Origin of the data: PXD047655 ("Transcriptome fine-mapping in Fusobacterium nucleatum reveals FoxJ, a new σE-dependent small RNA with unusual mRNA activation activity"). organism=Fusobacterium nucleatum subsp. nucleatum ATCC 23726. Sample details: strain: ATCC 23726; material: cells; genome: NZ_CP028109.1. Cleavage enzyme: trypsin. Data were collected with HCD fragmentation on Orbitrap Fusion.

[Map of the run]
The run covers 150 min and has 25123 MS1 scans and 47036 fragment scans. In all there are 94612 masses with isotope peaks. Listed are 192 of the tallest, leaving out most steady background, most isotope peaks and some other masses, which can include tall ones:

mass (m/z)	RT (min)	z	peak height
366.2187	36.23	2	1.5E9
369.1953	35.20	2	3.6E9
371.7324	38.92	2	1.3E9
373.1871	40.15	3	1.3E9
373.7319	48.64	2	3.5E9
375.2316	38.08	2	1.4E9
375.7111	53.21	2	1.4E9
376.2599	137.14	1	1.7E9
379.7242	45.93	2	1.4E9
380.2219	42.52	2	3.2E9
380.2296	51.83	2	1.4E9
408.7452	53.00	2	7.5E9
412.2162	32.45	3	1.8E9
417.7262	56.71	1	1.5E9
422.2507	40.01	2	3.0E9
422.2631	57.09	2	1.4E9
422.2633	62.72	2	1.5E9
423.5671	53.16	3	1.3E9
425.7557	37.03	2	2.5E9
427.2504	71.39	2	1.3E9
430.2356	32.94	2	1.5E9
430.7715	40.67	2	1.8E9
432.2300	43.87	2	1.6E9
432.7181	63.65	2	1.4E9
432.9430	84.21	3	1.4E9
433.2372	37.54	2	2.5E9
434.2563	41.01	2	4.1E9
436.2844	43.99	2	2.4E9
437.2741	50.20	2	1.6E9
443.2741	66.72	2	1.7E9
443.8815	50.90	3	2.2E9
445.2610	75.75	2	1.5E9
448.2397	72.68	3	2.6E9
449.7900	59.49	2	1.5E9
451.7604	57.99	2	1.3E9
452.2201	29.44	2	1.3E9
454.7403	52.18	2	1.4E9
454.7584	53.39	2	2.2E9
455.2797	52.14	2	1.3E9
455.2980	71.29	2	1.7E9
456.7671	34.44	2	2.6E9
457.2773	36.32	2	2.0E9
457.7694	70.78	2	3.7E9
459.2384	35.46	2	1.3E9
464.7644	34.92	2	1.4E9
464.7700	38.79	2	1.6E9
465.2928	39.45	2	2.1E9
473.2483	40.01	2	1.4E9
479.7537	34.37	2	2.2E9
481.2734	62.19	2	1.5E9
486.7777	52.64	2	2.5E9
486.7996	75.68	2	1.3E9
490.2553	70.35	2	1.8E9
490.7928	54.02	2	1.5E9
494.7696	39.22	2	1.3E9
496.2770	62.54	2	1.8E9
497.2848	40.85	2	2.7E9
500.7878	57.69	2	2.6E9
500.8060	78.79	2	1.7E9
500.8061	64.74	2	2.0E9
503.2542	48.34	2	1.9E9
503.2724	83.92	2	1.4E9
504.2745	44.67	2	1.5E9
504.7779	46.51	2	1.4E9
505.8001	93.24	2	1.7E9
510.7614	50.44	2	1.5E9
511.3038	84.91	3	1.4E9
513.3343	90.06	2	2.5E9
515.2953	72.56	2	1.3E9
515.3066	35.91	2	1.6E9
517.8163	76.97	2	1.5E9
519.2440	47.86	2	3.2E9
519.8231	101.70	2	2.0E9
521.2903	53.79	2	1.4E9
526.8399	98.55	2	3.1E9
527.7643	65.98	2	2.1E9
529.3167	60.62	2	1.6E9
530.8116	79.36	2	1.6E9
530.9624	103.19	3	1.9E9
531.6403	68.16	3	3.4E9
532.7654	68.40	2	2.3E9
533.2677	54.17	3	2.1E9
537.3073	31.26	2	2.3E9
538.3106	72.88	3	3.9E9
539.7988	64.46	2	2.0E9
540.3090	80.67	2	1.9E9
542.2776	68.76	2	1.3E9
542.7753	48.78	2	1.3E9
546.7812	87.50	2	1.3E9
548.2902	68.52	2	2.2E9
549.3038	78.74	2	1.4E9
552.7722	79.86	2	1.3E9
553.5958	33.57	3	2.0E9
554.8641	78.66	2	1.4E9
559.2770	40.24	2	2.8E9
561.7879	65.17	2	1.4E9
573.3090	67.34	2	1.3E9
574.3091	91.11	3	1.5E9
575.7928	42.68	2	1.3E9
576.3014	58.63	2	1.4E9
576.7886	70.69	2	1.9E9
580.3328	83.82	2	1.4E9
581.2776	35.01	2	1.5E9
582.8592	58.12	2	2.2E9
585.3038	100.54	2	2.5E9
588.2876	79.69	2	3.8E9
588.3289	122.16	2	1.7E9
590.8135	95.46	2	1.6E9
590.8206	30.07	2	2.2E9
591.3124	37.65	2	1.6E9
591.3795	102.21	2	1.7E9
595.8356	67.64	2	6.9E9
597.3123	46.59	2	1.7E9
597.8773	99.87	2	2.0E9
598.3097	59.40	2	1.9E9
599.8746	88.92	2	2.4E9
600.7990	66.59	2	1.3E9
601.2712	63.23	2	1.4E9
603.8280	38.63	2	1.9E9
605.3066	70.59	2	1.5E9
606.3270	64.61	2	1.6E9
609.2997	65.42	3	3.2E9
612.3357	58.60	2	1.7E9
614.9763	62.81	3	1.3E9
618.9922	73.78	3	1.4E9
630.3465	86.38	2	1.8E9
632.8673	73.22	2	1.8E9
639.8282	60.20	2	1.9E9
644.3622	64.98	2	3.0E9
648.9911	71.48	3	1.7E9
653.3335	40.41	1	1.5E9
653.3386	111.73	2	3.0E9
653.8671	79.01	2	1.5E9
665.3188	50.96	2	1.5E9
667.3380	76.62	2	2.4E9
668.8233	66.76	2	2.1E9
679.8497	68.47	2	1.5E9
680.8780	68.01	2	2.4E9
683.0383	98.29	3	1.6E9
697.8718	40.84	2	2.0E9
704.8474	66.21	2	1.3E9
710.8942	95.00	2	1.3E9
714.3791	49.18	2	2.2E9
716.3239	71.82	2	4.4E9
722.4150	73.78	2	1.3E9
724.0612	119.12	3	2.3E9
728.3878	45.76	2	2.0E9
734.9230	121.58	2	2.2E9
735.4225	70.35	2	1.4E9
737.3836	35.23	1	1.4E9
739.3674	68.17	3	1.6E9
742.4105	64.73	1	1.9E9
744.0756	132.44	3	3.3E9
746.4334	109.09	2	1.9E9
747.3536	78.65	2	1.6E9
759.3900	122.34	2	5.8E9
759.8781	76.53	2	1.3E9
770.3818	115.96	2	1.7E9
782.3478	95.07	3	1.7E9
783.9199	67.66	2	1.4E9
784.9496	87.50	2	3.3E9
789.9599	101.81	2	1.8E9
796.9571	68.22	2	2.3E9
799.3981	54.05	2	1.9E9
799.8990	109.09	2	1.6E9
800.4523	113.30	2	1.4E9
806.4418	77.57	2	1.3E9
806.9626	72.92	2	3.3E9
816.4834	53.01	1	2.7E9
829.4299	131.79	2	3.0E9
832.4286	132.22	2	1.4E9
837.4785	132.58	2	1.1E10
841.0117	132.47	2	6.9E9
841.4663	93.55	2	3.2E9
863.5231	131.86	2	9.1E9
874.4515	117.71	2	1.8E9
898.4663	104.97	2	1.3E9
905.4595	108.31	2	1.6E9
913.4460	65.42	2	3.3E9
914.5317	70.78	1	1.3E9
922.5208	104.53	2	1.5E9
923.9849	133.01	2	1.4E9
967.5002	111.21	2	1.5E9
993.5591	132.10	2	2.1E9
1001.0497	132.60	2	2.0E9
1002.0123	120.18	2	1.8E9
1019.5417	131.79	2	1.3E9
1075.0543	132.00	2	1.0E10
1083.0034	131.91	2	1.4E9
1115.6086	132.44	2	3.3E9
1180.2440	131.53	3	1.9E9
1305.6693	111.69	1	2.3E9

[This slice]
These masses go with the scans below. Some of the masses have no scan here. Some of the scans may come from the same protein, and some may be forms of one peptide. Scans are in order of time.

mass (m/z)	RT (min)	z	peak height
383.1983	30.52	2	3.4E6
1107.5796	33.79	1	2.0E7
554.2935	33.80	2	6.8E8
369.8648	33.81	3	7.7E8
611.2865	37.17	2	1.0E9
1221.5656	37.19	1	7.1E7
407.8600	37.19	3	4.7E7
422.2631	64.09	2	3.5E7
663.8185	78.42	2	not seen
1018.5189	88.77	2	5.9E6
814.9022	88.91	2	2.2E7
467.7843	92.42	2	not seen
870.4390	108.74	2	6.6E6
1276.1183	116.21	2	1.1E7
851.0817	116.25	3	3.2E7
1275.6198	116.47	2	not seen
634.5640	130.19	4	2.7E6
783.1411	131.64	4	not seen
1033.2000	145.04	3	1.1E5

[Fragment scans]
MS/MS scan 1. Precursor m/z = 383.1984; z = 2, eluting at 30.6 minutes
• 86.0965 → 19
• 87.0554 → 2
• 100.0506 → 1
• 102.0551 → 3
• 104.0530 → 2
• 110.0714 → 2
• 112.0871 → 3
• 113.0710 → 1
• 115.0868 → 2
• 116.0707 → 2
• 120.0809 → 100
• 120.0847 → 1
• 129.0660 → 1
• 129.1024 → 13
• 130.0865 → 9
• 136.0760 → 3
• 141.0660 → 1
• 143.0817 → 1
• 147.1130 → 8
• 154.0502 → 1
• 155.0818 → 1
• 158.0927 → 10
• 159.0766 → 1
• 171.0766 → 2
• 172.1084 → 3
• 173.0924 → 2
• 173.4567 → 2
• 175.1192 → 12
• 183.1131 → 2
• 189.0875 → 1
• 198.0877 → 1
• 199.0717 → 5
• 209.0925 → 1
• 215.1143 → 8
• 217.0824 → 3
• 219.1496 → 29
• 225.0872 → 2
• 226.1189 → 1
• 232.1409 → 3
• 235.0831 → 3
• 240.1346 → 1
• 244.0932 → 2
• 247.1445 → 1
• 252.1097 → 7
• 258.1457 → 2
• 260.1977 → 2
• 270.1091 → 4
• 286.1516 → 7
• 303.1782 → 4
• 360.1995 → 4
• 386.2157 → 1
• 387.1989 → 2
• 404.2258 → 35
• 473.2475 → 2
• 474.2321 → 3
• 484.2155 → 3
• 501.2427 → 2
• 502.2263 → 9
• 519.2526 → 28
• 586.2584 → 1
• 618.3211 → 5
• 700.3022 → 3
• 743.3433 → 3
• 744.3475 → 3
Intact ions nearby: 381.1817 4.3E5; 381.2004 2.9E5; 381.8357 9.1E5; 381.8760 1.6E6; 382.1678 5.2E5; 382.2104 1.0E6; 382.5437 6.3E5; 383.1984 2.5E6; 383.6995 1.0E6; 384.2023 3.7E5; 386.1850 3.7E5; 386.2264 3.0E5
Suggested sequence: FVDTAGR - 99%
From: Large ribosomal subunit protein bL31 (rpmE, Q8RG36)
Peak labels:
ion	m/z
y1	175.12
y2	232.14
y3	303.18
y4	404.23
y5	519.25
y6	618.32
b2	247.14
y1-NH3	158.09
y2-NH3	215.11
y3-NH3	286.15
y4-H2O	386.22
y4-NH3	387.20
y5-H2O	501.24
y5-NH3	502.23
a2	219.15
int(AG)	129.07
int(TA-H2O)	155.08
int(TA)	173.09
int(DT-CO)	189.09
int(DT-H2O)	199.07
int(DT)	217.08
Imm-R-NH3	112.09
Imm-F	120.08

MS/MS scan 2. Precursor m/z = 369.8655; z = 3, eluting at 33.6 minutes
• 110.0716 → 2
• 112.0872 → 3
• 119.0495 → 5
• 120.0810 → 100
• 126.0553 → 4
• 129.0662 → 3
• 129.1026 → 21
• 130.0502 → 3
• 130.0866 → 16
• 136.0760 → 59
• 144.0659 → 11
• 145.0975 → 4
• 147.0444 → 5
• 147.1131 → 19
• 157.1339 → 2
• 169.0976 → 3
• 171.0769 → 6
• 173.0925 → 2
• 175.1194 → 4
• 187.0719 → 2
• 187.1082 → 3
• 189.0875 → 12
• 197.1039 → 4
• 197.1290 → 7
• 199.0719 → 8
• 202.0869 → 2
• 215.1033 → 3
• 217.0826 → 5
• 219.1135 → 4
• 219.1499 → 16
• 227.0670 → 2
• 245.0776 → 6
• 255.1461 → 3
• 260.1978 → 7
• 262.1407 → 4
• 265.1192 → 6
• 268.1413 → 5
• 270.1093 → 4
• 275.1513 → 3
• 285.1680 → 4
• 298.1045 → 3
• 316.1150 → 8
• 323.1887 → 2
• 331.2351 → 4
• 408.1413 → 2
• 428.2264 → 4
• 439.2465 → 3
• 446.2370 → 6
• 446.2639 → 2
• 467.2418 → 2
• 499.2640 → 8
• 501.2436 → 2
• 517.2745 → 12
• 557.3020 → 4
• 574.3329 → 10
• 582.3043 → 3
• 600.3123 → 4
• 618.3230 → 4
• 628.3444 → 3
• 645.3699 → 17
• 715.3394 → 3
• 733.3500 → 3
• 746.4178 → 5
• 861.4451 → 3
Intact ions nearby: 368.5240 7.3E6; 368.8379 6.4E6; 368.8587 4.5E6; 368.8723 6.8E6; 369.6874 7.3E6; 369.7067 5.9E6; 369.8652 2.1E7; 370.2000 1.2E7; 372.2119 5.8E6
Against scan 1, this peptide measures about 342.19 Da heavier. Shifted by that mass: scan 1's y2 to 574.33 (y5 here), y3 to 645.37 (y6 here), y4 to 746.42 (y7 here), y5 to 861.45 (y8 here).
Suggested sequence: FVDTAGRVDK - 99%
From: Large ribosomal subunit protein bL31 (rpmE, Q8RG36)
Peak labels:
ion	m/z
y1	147.11
y2	262.14
y5	574.33
y6	645.37
y6++	323.19
y7	746.42
y8	861.45
y1-H2O	129.10
y1-NH3	130.09
y5-NH3	557.30
y6-NH3	628.34
a2	219.15
int(AG)	129.07
int(TA-CO)	145.10
int(TA)	173.09
int(VD-CO)	187.11
int(DT-CO)	189.09
int(DT-H2O)	199.07
int(VD)	215.10
int(DT)	217.08
int(AGR)	285.17
int(GRVD)	428.23
Imm-R-NH3	112.09
Imm-F	120.08

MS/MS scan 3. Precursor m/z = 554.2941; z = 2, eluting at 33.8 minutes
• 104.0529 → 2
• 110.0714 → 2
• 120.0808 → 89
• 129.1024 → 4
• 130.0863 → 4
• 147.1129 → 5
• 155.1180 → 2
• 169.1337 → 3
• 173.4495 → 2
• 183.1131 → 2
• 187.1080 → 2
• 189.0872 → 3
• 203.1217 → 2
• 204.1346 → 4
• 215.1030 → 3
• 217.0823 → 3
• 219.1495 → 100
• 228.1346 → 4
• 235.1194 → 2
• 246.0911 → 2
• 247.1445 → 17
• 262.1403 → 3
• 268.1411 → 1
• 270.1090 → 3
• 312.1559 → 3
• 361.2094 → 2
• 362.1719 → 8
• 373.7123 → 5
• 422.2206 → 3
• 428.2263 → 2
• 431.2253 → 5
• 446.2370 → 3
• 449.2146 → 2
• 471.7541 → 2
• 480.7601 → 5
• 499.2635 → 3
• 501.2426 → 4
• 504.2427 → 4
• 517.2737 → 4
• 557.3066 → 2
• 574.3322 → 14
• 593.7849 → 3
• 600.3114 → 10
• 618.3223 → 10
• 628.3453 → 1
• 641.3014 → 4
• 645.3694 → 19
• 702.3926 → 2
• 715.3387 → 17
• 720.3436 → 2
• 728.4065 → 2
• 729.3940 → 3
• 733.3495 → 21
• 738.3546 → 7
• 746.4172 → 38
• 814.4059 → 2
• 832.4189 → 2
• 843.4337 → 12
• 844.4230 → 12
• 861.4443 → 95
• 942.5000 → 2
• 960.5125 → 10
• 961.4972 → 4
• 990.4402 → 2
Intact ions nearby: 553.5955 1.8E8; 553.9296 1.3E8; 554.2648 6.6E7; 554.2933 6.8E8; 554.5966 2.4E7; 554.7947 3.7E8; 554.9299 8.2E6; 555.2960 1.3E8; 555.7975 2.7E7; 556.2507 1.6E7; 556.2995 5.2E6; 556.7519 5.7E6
The same neutral mass as scan 2, in a different charge state and at about the same time. The peaks in common include scan 2's y1, y2, y5, y6, y7 and y8.
Suggested sequence: FVDTAGRVDK - 99%
From: Large ribosomal subunit protein bL31 (rpmE, Q8RG36)
Peak labels:
ion	m/z
y1	147.11
y2	262.14
y3	361.21
y5	574.33
y6	645.37
y7	746.42
y7++	373.71
y8	861.44
y8++	431.23
y9	960.51
y9++	480.76
b2	247.14
b3	362.17
y1-H2O	129.10
y1-NH3	130.09
y5-NH3	557.31
y6-NH3	628.35
y7-H2O	728.41
y7-NH3	729.39
y8-H2O	843.43
y8-NH3	844.42
y8-H2O++	422.22
y9-H2O	942.50
y9-H2O++	471.75
a2	219.15
int(VD-CO)	187.11
int(DT-CO)	189.09
int(VD)	215.10
int(DT)	217.08
int(GRVD)	428.23
Imm-F	120.08
Likely also present: GAVMNPVDHPHGGGEGK [z=3] - y2 204.13, b3 228.13, y6 504.24, y7 641.30, y8 738.35, y10 990.44

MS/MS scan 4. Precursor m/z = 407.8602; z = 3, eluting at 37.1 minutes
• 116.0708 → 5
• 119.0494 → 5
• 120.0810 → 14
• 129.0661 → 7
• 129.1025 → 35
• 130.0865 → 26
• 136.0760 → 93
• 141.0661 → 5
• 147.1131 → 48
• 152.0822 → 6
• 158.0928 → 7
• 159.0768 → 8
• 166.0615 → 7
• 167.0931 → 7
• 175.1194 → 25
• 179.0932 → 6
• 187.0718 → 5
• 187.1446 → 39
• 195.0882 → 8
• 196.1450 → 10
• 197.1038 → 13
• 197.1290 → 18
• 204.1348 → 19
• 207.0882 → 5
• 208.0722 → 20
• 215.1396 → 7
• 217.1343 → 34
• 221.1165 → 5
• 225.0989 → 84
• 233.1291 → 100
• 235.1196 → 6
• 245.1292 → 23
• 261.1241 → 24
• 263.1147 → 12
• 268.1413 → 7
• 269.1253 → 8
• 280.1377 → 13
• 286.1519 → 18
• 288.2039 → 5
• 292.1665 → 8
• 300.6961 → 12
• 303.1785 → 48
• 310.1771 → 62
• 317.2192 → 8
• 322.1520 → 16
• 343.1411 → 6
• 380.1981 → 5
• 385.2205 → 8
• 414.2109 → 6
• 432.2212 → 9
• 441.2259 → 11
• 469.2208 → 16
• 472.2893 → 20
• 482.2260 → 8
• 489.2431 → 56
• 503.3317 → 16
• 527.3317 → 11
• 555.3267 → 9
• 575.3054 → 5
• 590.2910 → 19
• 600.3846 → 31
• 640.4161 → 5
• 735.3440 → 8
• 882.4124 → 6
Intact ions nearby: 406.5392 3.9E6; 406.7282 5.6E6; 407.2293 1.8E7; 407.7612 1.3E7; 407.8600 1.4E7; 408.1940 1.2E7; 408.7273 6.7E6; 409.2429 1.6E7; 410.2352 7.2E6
Suggested sequence: SHPFYTGEQR - 99%
From: Large ribosomal subunit protein bL31 (rpmE, Q8RG36)
Peak labels:
ion	m/z
y1	175.12
y2	303.18
y3	432.22
y4	489.24
y5	590.29
b2	225.10
b3	322.15
b4	469.22
y1-NH3	158.09
y2-NH3	286.15
y3-H2O	414.21
y6-H2O	735.34
y7-H2O	882.41
b2-H2O	207.09
a2	197.10
a4	441.23
Imm-F	120.08
Imm-Y	136.08

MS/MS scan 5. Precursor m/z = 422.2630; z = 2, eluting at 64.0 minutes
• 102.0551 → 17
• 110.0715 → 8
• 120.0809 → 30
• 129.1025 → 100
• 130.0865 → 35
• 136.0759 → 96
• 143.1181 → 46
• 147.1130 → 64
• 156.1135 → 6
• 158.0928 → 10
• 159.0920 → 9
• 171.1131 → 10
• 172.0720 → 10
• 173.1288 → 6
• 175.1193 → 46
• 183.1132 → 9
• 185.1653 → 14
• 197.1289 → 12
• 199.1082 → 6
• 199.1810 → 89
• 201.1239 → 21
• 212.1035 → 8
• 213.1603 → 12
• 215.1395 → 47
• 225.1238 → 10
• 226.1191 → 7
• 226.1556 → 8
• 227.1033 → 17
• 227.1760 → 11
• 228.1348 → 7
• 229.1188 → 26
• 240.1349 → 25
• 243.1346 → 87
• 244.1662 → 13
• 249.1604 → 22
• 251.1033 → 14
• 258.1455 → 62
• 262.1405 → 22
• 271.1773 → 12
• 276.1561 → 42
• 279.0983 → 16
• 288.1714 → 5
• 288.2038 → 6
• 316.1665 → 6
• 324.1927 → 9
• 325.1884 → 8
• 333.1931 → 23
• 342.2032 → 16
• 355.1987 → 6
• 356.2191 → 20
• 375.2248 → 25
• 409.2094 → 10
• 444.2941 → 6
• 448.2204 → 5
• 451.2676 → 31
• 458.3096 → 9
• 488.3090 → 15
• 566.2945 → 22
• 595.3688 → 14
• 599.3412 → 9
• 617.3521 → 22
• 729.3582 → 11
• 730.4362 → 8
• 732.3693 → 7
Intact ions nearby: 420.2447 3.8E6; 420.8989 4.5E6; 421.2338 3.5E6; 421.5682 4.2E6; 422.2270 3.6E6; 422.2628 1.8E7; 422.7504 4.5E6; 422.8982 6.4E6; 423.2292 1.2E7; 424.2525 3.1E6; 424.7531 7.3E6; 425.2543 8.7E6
Suggested sequence: LIELVEK - 90%
From: DegT/DnrJ/EryC1/StrS aminotransferase family protein (HMPREF0397_1958, D5RFH3)
Peak labels:
ion	m/z
y1	147.11
y2	276.16
y3	375.22
y4	488.31
y5	617.35
y6	730.44
b2	227.18
b3	356.22
y1-H2O	129.10
y1-NH3	130.09
y2-H2O	258.15
y5-H2O	599.34
a2	199.18
int(ELV-H2O)	324.19
int(ELV)	342.20
Imm-E	102.06

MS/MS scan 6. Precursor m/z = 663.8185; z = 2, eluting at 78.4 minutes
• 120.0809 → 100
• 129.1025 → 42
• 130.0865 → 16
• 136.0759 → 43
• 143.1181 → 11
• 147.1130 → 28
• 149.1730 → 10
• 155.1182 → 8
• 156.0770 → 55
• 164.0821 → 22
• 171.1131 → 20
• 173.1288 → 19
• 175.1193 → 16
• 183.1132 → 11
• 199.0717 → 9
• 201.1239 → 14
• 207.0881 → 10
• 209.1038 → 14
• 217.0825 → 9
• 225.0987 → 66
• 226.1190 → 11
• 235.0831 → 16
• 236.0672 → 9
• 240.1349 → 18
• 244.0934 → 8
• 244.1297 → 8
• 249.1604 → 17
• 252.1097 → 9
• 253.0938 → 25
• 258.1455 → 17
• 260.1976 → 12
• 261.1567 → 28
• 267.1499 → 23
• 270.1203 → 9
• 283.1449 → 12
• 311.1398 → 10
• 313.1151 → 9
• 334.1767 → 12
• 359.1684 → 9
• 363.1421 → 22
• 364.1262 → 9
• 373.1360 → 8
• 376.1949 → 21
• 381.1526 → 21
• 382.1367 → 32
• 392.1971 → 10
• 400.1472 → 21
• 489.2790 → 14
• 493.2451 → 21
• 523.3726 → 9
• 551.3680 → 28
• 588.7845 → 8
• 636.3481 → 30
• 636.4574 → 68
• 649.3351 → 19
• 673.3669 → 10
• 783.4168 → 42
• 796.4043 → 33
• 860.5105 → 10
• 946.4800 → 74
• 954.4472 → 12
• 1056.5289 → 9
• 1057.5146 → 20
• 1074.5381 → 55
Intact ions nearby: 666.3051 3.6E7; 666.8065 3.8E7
Suggested sequence: ESNSIFGVTMNK - 90%
From: Chromosome partition protein Smc (smc, D5RCG8)
Peak labels:
ion	m/z
y1	147.11
y2	261.16
y3	392.20
y4	493.25
y6	649.34
y7	796.40
b2	217.08
y1-H2O	129.10
y1-NH3	130.09
y2-NH3	244.13
b2-H2O	199.07
b3-H2O	313.12
b4-H2O	400.15
int(GVT-H2O)	240.13
int(GVT)	258.15
Imm-F	120.08

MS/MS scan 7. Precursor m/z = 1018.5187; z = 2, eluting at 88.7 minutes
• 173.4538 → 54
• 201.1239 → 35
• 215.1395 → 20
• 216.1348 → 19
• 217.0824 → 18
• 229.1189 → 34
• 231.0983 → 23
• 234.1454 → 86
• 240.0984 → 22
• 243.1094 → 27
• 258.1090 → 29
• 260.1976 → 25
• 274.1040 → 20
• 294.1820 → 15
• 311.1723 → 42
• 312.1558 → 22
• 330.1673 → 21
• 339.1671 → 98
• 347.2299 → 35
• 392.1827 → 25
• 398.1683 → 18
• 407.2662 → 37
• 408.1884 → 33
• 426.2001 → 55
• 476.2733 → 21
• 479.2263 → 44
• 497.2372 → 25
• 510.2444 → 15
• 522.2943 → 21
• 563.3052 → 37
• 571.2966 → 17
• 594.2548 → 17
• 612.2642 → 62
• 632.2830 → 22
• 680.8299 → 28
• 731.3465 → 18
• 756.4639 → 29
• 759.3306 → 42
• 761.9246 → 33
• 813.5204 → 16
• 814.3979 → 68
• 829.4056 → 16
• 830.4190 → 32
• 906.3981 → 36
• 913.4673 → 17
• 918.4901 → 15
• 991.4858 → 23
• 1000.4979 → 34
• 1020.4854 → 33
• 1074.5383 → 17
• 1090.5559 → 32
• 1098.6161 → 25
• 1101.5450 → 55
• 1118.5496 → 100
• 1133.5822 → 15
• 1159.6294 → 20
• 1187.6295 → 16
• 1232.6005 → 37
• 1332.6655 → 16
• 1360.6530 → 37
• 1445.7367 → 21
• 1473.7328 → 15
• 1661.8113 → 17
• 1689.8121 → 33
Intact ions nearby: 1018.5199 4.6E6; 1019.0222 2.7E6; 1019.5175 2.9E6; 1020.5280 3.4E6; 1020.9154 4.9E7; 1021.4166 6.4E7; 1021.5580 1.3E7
Suggested sequence: TEERNEFLVNQLSEISK - 99%
From: Chromosome partition protein Smc (smc, D5RCG8)
Peak labels:
ion	m/z
y2	234.15
y3	347.23
y4	476.27
y5	563.31
y8	918.49
b2	231.10
b6	759.33
b7	906.40
b8++	510.24
b9	1118.55
b10	1232.60
b11	1360.65
b11++	680.83
b12	1473.73
b14	1689.81
y2-H2O	216.13
a9	1090.56
a11	1332.67
a12	1445.74
a14	1661.81
int(LSE-H2O)	312.16
int(LSE)	330.17

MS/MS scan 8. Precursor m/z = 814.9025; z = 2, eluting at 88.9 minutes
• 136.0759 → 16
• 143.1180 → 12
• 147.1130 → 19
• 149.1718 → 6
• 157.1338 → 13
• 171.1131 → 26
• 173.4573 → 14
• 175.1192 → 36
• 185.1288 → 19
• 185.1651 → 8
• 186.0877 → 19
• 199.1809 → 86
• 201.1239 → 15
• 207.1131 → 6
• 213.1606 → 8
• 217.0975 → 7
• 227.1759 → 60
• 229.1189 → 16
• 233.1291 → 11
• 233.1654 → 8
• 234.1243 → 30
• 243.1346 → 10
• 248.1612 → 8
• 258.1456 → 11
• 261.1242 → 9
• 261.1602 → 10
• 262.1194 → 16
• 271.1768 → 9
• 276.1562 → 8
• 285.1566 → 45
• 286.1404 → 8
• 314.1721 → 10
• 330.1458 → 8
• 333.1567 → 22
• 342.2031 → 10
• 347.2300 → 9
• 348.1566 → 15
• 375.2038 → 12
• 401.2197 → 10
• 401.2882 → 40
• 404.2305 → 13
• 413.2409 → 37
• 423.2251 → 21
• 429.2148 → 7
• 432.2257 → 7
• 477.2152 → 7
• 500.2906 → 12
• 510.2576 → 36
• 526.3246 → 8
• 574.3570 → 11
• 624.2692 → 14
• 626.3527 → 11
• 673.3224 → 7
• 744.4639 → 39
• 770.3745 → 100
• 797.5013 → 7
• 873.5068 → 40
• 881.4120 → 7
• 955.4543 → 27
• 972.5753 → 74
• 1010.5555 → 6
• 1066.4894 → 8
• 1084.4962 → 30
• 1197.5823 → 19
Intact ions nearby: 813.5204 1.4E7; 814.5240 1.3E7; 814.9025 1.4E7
Suggested sequence: VANFLEGQPYSFEK - 99%
From: DNA polymerase III, delta subunit (HMPREF0397_1593, D5REF8)
Peak labels:
ion	m/z
y1	147.11
y2	276.16
y3	423.23
y4	510.26
y5	673.32
y6	770.37
y8	955.45
y9	1084.50
y10	1197.58
b2	171.11
b3	285.16
b4	432.23
y2-H2O	258.15
y7-NH3	881.41
y9-H2O	1066.49
a2	143.12
a4	404.23
int(PYS-H2O)	330.15
int(ANF)	333.16
int(PYS)	348.16
int(NFL)	375.20
int(PYSFE)	624.27
Imm-Y	136.08

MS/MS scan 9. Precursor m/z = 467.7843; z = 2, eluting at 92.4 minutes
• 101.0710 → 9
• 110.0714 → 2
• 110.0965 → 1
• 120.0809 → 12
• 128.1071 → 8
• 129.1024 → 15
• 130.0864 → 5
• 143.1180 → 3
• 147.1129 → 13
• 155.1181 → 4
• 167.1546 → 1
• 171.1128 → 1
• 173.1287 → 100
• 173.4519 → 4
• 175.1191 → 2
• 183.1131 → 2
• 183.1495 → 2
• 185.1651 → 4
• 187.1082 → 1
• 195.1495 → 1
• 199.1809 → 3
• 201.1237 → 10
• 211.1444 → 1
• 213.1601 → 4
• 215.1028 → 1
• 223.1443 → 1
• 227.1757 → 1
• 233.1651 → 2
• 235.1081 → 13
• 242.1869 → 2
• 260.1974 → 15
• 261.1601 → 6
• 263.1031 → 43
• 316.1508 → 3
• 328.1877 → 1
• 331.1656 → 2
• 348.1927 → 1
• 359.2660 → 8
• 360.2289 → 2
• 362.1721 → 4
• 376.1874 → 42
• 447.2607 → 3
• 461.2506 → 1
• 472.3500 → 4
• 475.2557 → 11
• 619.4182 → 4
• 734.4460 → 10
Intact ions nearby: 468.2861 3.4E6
Suggested sequence: TVDFLVLK - 99%
From: DNA polymerase III, delta subunit (HMPREF0397_1593, D5REF8)
Peak labels:
ion	m/z
y1	147.11
y2	260.20
y3	359.27
y4	472.35
y5	619.42
y6	734.45
b2	201.12
b3	316.15
y1-H2O	129.10
y1-NH3	130.09
y2-H2O	242.19
b2-H2O	183.11
a2	173.13
int(LV-CO)	185.17
int(VD-CO)	187.11
int(LV)	213.16
int(VD)	215.10
int(FL-CO)	233.17
int(DF-CO)	235.11
int(FL)	261.16
int(DF)	263.10
int(FLV)	360.23
int(VDF)	362.17
int(DFL)	376.19
int(VDFL)	475.26
Imm-F	120.08

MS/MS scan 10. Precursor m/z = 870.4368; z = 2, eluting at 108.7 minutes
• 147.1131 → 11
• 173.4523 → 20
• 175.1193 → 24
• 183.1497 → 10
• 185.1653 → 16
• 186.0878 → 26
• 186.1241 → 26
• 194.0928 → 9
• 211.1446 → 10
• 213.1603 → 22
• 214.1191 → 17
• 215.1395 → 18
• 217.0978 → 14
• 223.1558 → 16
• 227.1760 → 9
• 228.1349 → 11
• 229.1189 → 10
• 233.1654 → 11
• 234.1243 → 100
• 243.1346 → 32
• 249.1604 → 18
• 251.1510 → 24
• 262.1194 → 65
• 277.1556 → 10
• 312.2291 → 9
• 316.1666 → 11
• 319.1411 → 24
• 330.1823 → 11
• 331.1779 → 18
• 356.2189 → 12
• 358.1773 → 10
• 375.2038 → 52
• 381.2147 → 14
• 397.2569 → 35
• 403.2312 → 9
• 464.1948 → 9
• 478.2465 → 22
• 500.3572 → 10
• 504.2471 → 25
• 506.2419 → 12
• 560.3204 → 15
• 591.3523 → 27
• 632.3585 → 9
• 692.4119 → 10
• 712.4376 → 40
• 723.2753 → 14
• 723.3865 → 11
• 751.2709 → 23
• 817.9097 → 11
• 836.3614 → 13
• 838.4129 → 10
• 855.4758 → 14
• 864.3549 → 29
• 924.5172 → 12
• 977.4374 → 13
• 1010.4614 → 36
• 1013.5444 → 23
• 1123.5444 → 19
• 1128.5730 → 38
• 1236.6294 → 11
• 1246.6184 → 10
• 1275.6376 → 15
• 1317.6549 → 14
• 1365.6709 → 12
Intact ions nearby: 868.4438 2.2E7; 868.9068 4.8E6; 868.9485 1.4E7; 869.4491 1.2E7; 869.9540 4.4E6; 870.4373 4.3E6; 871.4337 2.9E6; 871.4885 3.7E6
Suggested sequence: NFIELLGDDYYHIK - 99%
From: DNA polymerase III, delta subunit (HMPREF0397_1593, D5REF8)
Peak labels:
ion	m/z
y1	147.11
y3	397.26
y4	560.32
y5	723.39
y6	838.41
y8	1010.46
y9	1123.54
y10	1236.63
y11	1365.67
b2	262.12
b3	375.20
b4	504.25
b3-NH3	358.18
a2	234.12
int(IEL)	356.22
int(YYH)	464.19

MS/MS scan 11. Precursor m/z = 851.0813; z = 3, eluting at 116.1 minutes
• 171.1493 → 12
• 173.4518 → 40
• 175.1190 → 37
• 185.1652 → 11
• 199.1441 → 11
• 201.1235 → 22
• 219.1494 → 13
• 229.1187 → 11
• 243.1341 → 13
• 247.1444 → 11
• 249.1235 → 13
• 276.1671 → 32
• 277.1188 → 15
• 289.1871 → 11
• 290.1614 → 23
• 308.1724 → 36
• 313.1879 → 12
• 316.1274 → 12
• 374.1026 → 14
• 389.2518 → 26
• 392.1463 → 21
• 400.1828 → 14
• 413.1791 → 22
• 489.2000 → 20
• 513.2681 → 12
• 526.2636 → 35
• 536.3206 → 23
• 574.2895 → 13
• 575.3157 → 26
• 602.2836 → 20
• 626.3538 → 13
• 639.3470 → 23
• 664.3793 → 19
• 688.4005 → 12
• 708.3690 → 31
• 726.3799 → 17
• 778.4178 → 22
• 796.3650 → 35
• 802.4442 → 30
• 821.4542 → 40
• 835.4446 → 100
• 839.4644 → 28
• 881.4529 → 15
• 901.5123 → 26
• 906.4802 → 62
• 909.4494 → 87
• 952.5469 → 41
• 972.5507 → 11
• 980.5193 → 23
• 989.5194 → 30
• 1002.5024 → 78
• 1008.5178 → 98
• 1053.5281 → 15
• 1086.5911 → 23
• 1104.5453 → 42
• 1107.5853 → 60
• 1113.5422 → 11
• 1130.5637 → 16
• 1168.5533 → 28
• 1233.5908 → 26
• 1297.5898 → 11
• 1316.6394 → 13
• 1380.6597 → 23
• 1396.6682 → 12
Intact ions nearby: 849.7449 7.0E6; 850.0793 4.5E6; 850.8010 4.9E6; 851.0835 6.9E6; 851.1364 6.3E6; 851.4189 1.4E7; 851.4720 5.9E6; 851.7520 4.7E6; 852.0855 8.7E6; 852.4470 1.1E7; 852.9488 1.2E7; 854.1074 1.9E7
Suggested sequence: GIHPEFDLVVFEDM(ox)AGNQFLTR - 99%
From: Large ribosomal subunit protein bL31 (rpmE, Q8RG36)
Peak labels:
ion	m/z
y1	175.12
y2	276.17
y3	389.25
y4	536.32
y5	664.38
y6	778.42
y7	835.44
y8	906.48
y10	1168.55
y11	1297.59
b3	308.17
b7	796.37
b8	909.45
b9	1008.52
b10	1107.59
y9-CH4SO	989.52
y10-CH4SO	1104.55
y11-CH4SO	1233.59
y12-CH4SO	1380.66
y19-H2O++	1113.54
b3-H2O	290.16
a8	881.45
a9	980.52
int(VV-CO)	171.15
int(VV)	199.14
int(DL-CO)	201.12
int(VF-CO)	219.15
int(DL)	229.12
int(VF)	247.14
int(EF-CO)	249.12
int(EF)	277.12
int(EFD)	392.15
int(PEFD)	489.20
int(PEFDL)	602.28

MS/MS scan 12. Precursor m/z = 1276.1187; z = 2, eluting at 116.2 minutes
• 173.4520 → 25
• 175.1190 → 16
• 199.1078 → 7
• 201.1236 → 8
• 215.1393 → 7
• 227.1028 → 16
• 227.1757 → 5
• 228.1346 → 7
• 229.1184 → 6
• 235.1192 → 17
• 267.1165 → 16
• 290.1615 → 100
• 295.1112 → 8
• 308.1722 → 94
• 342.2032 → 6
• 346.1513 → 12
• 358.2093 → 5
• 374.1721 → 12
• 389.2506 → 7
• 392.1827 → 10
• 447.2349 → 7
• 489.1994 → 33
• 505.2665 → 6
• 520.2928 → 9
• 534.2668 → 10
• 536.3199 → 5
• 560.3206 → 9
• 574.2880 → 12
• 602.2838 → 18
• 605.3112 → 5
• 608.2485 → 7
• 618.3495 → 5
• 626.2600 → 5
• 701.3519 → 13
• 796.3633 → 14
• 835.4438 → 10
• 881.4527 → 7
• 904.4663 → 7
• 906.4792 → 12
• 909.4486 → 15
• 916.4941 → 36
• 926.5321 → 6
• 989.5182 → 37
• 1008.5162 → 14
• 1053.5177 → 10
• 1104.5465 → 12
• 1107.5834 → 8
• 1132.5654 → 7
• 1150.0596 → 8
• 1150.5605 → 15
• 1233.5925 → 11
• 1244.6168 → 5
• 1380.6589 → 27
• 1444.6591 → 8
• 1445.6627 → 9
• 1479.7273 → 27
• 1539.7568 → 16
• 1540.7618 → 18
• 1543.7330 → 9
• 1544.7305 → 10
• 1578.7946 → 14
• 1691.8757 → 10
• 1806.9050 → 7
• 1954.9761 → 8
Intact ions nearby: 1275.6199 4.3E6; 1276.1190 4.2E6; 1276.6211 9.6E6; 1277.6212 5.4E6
The same neutral mass as scan 11, in a different charge state and at about the same time. Recurring here: scan 11's b8, b9, b10, y1, y3, y4, y7 and y8.
Suggested sequence: GIHPEFDLVVFEDM(ox)AGNQFLTR - 99%
From: Large ribosomal subunit protein bL31 (rpmE, Q8RG36)
Peak labels:
ion	m/z
y1	175.12
y3	389.25
y4	536.32
y7	835.44
y8	906.48
y9	1053.52
y12	1444.66
y13	1543.73
b3	308.17
b5	534.27
b7	796.36
b8	909.45
b9	1008.52
b10	1107.58
y9-CH4SO	989.52
y10-CH4SO	1104.55
y11-CH4SO	1233.59
y12-CH4SO	1380.66
y13-CH4SO	1479.73
y14-CH4SO	1578.79
y15-CH4SO	1691.88
y16-CH4SO	1806.91
b3-H2O	290.16
a8	881.45
int(PEF)	374.17
int(PEFD)	489.20
int(PEFDL)	602.28
int(PEFDLV)	701.35
y12 isotope	1445.66
y13 isotope	1544.73

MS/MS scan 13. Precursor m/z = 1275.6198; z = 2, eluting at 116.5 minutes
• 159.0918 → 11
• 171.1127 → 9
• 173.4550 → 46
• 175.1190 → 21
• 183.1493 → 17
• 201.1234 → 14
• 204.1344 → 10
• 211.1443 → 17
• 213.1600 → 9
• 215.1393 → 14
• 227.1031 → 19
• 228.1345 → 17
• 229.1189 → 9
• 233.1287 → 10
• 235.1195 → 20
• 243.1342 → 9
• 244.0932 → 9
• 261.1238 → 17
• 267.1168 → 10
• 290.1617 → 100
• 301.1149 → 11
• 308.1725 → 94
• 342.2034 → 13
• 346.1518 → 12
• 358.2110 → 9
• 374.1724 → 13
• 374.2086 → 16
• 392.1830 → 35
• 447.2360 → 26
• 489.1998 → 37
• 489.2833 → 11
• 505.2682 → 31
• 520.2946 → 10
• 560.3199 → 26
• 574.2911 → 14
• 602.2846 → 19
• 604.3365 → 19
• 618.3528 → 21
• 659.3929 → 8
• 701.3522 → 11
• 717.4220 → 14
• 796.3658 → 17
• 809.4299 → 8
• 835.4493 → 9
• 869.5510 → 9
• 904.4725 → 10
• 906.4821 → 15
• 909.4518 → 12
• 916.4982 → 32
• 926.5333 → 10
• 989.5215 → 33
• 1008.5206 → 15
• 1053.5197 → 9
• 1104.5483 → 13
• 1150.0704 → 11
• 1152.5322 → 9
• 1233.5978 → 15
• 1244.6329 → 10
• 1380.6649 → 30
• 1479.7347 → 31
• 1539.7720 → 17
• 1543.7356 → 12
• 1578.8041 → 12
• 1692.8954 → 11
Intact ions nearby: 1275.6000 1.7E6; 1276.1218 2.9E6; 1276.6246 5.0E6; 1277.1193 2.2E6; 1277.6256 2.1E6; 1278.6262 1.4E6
Suggested sequence: GIHPEFNLVVFEDM(ox)AGNQFLTR - 90%
From: a variant or close relative of Large ribosomal subunit protein bL31 (rpmE, Q8RG36)
Peak labels:
ion	m/z
y1	175.12
y7	835.45
y8	906.48
y9	1053.52
y13	1543.74
b2	171.11
b3	308.17
y10-CH4SO	1104.55
y11-CH4SO	1233.60
y12-CH4SO	1380.66
y14-CH4SO	1578.80
b3-H2O	290.16
b9-H2O	989.52
b13-H2O	1479.73
int(PEF)	374.17

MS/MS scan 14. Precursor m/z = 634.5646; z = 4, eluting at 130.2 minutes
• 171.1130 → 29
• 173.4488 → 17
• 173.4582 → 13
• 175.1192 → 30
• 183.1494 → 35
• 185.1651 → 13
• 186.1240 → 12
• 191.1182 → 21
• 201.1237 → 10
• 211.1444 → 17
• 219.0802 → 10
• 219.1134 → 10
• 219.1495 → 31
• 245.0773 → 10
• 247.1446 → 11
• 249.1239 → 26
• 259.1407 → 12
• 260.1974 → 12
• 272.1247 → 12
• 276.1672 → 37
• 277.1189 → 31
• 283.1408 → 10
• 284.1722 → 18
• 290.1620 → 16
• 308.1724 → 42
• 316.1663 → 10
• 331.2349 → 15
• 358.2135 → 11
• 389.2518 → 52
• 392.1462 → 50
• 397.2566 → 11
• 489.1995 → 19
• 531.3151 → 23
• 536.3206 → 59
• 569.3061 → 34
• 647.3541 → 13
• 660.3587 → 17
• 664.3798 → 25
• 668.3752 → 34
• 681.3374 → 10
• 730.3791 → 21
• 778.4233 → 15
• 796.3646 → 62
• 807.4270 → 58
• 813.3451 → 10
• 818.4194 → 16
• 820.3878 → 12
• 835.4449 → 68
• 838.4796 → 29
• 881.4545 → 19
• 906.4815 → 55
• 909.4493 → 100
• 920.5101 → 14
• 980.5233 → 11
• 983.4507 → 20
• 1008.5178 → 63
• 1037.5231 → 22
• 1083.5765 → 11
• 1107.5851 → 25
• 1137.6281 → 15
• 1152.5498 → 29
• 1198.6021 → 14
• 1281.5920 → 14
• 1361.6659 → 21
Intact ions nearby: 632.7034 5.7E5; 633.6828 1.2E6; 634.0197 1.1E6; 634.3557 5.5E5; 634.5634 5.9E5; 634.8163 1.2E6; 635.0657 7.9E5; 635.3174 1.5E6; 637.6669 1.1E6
Compared with scan 11, this peptide measures about 15.99 Da lighter. Recurring here: scan 11's y1, y2, y3, y4, y5, y6, y7 and y8. Moved by the same mass: scan 11's y10 to 1152.55, y11 to 1281.59.
Suggested sequence: GIHPEFDLVVFEDMAGNQFLTR - 99%
From: Large ribosomal subunit protein bL31 (rpmE, Q8RG36)
Peak labels:
ion	m/z
y1	175.12
y2	276.17
y3	389.25
y4	536.32
y5	664.38
y6	778.42
y7	835.44
y8	906.48
y9	1037.52
y10	1152.55
y11	1281.59
b2	171.11
b3	308.17
b6	681.34
b7	796.36
b8	909.45
b9	1008.52
b10	1107.59
y2-NH3	259.14
y3-H2O++	186.12
y5-NH3	647.35
y7-NH3	818.42
b3-H2O	290.16
a8	881.45
a9	980.52
int(VF-CO)	219.15
int(ED)	245.08
int(VF)	247.14
int(EF-CO)	249.12
int(EF)	277.12
int(EFD)	392.15
int(PEFD)	489.20

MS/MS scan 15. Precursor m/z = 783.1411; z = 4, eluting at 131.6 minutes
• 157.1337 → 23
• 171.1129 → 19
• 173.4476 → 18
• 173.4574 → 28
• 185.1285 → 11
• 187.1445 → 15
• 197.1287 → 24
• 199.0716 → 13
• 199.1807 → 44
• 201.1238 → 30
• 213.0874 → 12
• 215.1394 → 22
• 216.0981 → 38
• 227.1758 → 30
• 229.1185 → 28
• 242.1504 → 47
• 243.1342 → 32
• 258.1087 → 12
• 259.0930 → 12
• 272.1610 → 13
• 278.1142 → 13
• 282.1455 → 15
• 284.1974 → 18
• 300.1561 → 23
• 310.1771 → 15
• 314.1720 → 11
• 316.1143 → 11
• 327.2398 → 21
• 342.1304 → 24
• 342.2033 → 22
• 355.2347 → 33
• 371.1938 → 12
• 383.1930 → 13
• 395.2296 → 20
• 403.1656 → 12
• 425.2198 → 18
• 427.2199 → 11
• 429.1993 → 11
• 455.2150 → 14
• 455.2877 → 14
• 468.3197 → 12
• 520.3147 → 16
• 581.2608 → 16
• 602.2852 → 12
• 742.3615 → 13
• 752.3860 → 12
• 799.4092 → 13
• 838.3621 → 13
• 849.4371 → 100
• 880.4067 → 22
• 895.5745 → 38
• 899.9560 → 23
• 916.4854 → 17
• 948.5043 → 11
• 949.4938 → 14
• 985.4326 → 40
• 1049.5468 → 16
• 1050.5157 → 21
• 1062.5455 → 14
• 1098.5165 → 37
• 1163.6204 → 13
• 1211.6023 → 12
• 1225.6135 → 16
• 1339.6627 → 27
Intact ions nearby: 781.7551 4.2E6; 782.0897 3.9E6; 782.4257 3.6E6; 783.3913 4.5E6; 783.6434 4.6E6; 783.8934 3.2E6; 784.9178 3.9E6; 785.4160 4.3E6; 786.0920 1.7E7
Suggested sequence: no reliable match

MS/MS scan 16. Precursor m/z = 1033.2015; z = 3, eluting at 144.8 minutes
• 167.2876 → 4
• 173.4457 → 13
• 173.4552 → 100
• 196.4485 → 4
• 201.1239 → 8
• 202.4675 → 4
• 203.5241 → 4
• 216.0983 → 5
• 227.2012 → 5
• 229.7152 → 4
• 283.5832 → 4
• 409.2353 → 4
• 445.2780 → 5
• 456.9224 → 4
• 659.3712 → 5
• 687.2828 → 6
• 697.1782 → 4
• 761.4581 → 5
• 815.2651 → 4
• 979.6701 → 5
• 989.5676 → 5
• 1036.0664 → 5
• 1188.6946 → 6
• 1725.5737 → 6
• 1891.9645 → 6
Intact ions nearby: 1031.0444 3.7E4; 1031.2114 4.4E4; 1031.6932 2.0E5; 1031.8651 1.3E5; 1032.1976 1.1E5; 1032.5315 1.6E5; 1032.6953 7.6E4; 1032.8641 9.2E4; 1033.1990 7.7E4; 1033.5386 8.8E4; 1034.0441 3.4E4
Suggested sequence: no peptide assigned

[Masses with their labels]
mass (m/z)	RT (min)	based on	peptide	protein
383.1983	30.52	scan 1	FVDTAGR	rpmE
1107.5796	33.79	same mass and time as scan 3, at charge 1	FVDTAGRVDK	rpmE
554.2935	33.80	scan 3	FVDTAGRVDK	rpmE
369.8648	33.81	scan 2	FVDTAGRVDK	rpmE
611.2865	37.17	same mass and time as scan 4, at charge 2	SHPFYTGEQR	rpmE
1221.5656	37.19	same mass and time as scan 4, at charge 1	SHPFYTGEQR	rpmE
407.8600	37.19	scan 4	SHPFYTGEQR	rpmE
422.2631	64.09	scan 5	LIELVEK	DegT/DnrJ/EryC1/StrS aminotransferase family protein (D5RFH3)
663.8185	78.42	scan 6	ESNSIFGVTMNK	smc
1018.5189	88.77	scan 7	TEERNEFLVNQLSEISK	smc
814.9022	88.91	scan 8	VANFLEGQPYSFEK	DNA polymerase III, delta subunit (D5REF8)
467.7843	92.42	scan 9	TVDFLVLK	DNA polymerase III, delta subunit (D5REF8)
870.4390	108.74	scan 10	NFIELLGDDYYHIK	DNA polymerase III, delta subunit (D5REF8)
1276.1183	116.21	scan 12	GIHPEFDLVVFEDM(ox)AGNQFLTR	rpmE
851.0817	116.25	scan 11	GIHPEFDLVVFEDM(ox)AGNQFLTR	rpmE
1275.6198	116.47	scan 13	GIHPEFNLVVFEDM(ox)AGNQFLTR	a variant or close relative of rpmE
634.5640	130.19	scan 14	GIHPEFDLVVFEDMAGNQFLTR	rpmE
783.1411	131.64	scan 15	unknown	-
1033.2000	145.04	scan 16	unknown	-

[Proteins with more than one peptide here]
- Scans 1, 2, 3, 4, 11, 12, 13 and 14: 5 peptides of Large ribosomal subunit protein bL31 (rpmE, Q8RG36) or of its close relatives.
- Scans 6 and 7: 2 peptides of Chromosome partition protein Smc (smc, D5RCG8). These scans cover residues 464-480 and 1158-1169 of its 1193 residues.
- Scans 8, 9 and 10: 3 peptides of DNA polymerase III, delta subunit (HMPREF0397_1593, D5REF8). These scans cover residues 61-68, 157-170 and 176-189 of its 342 residues.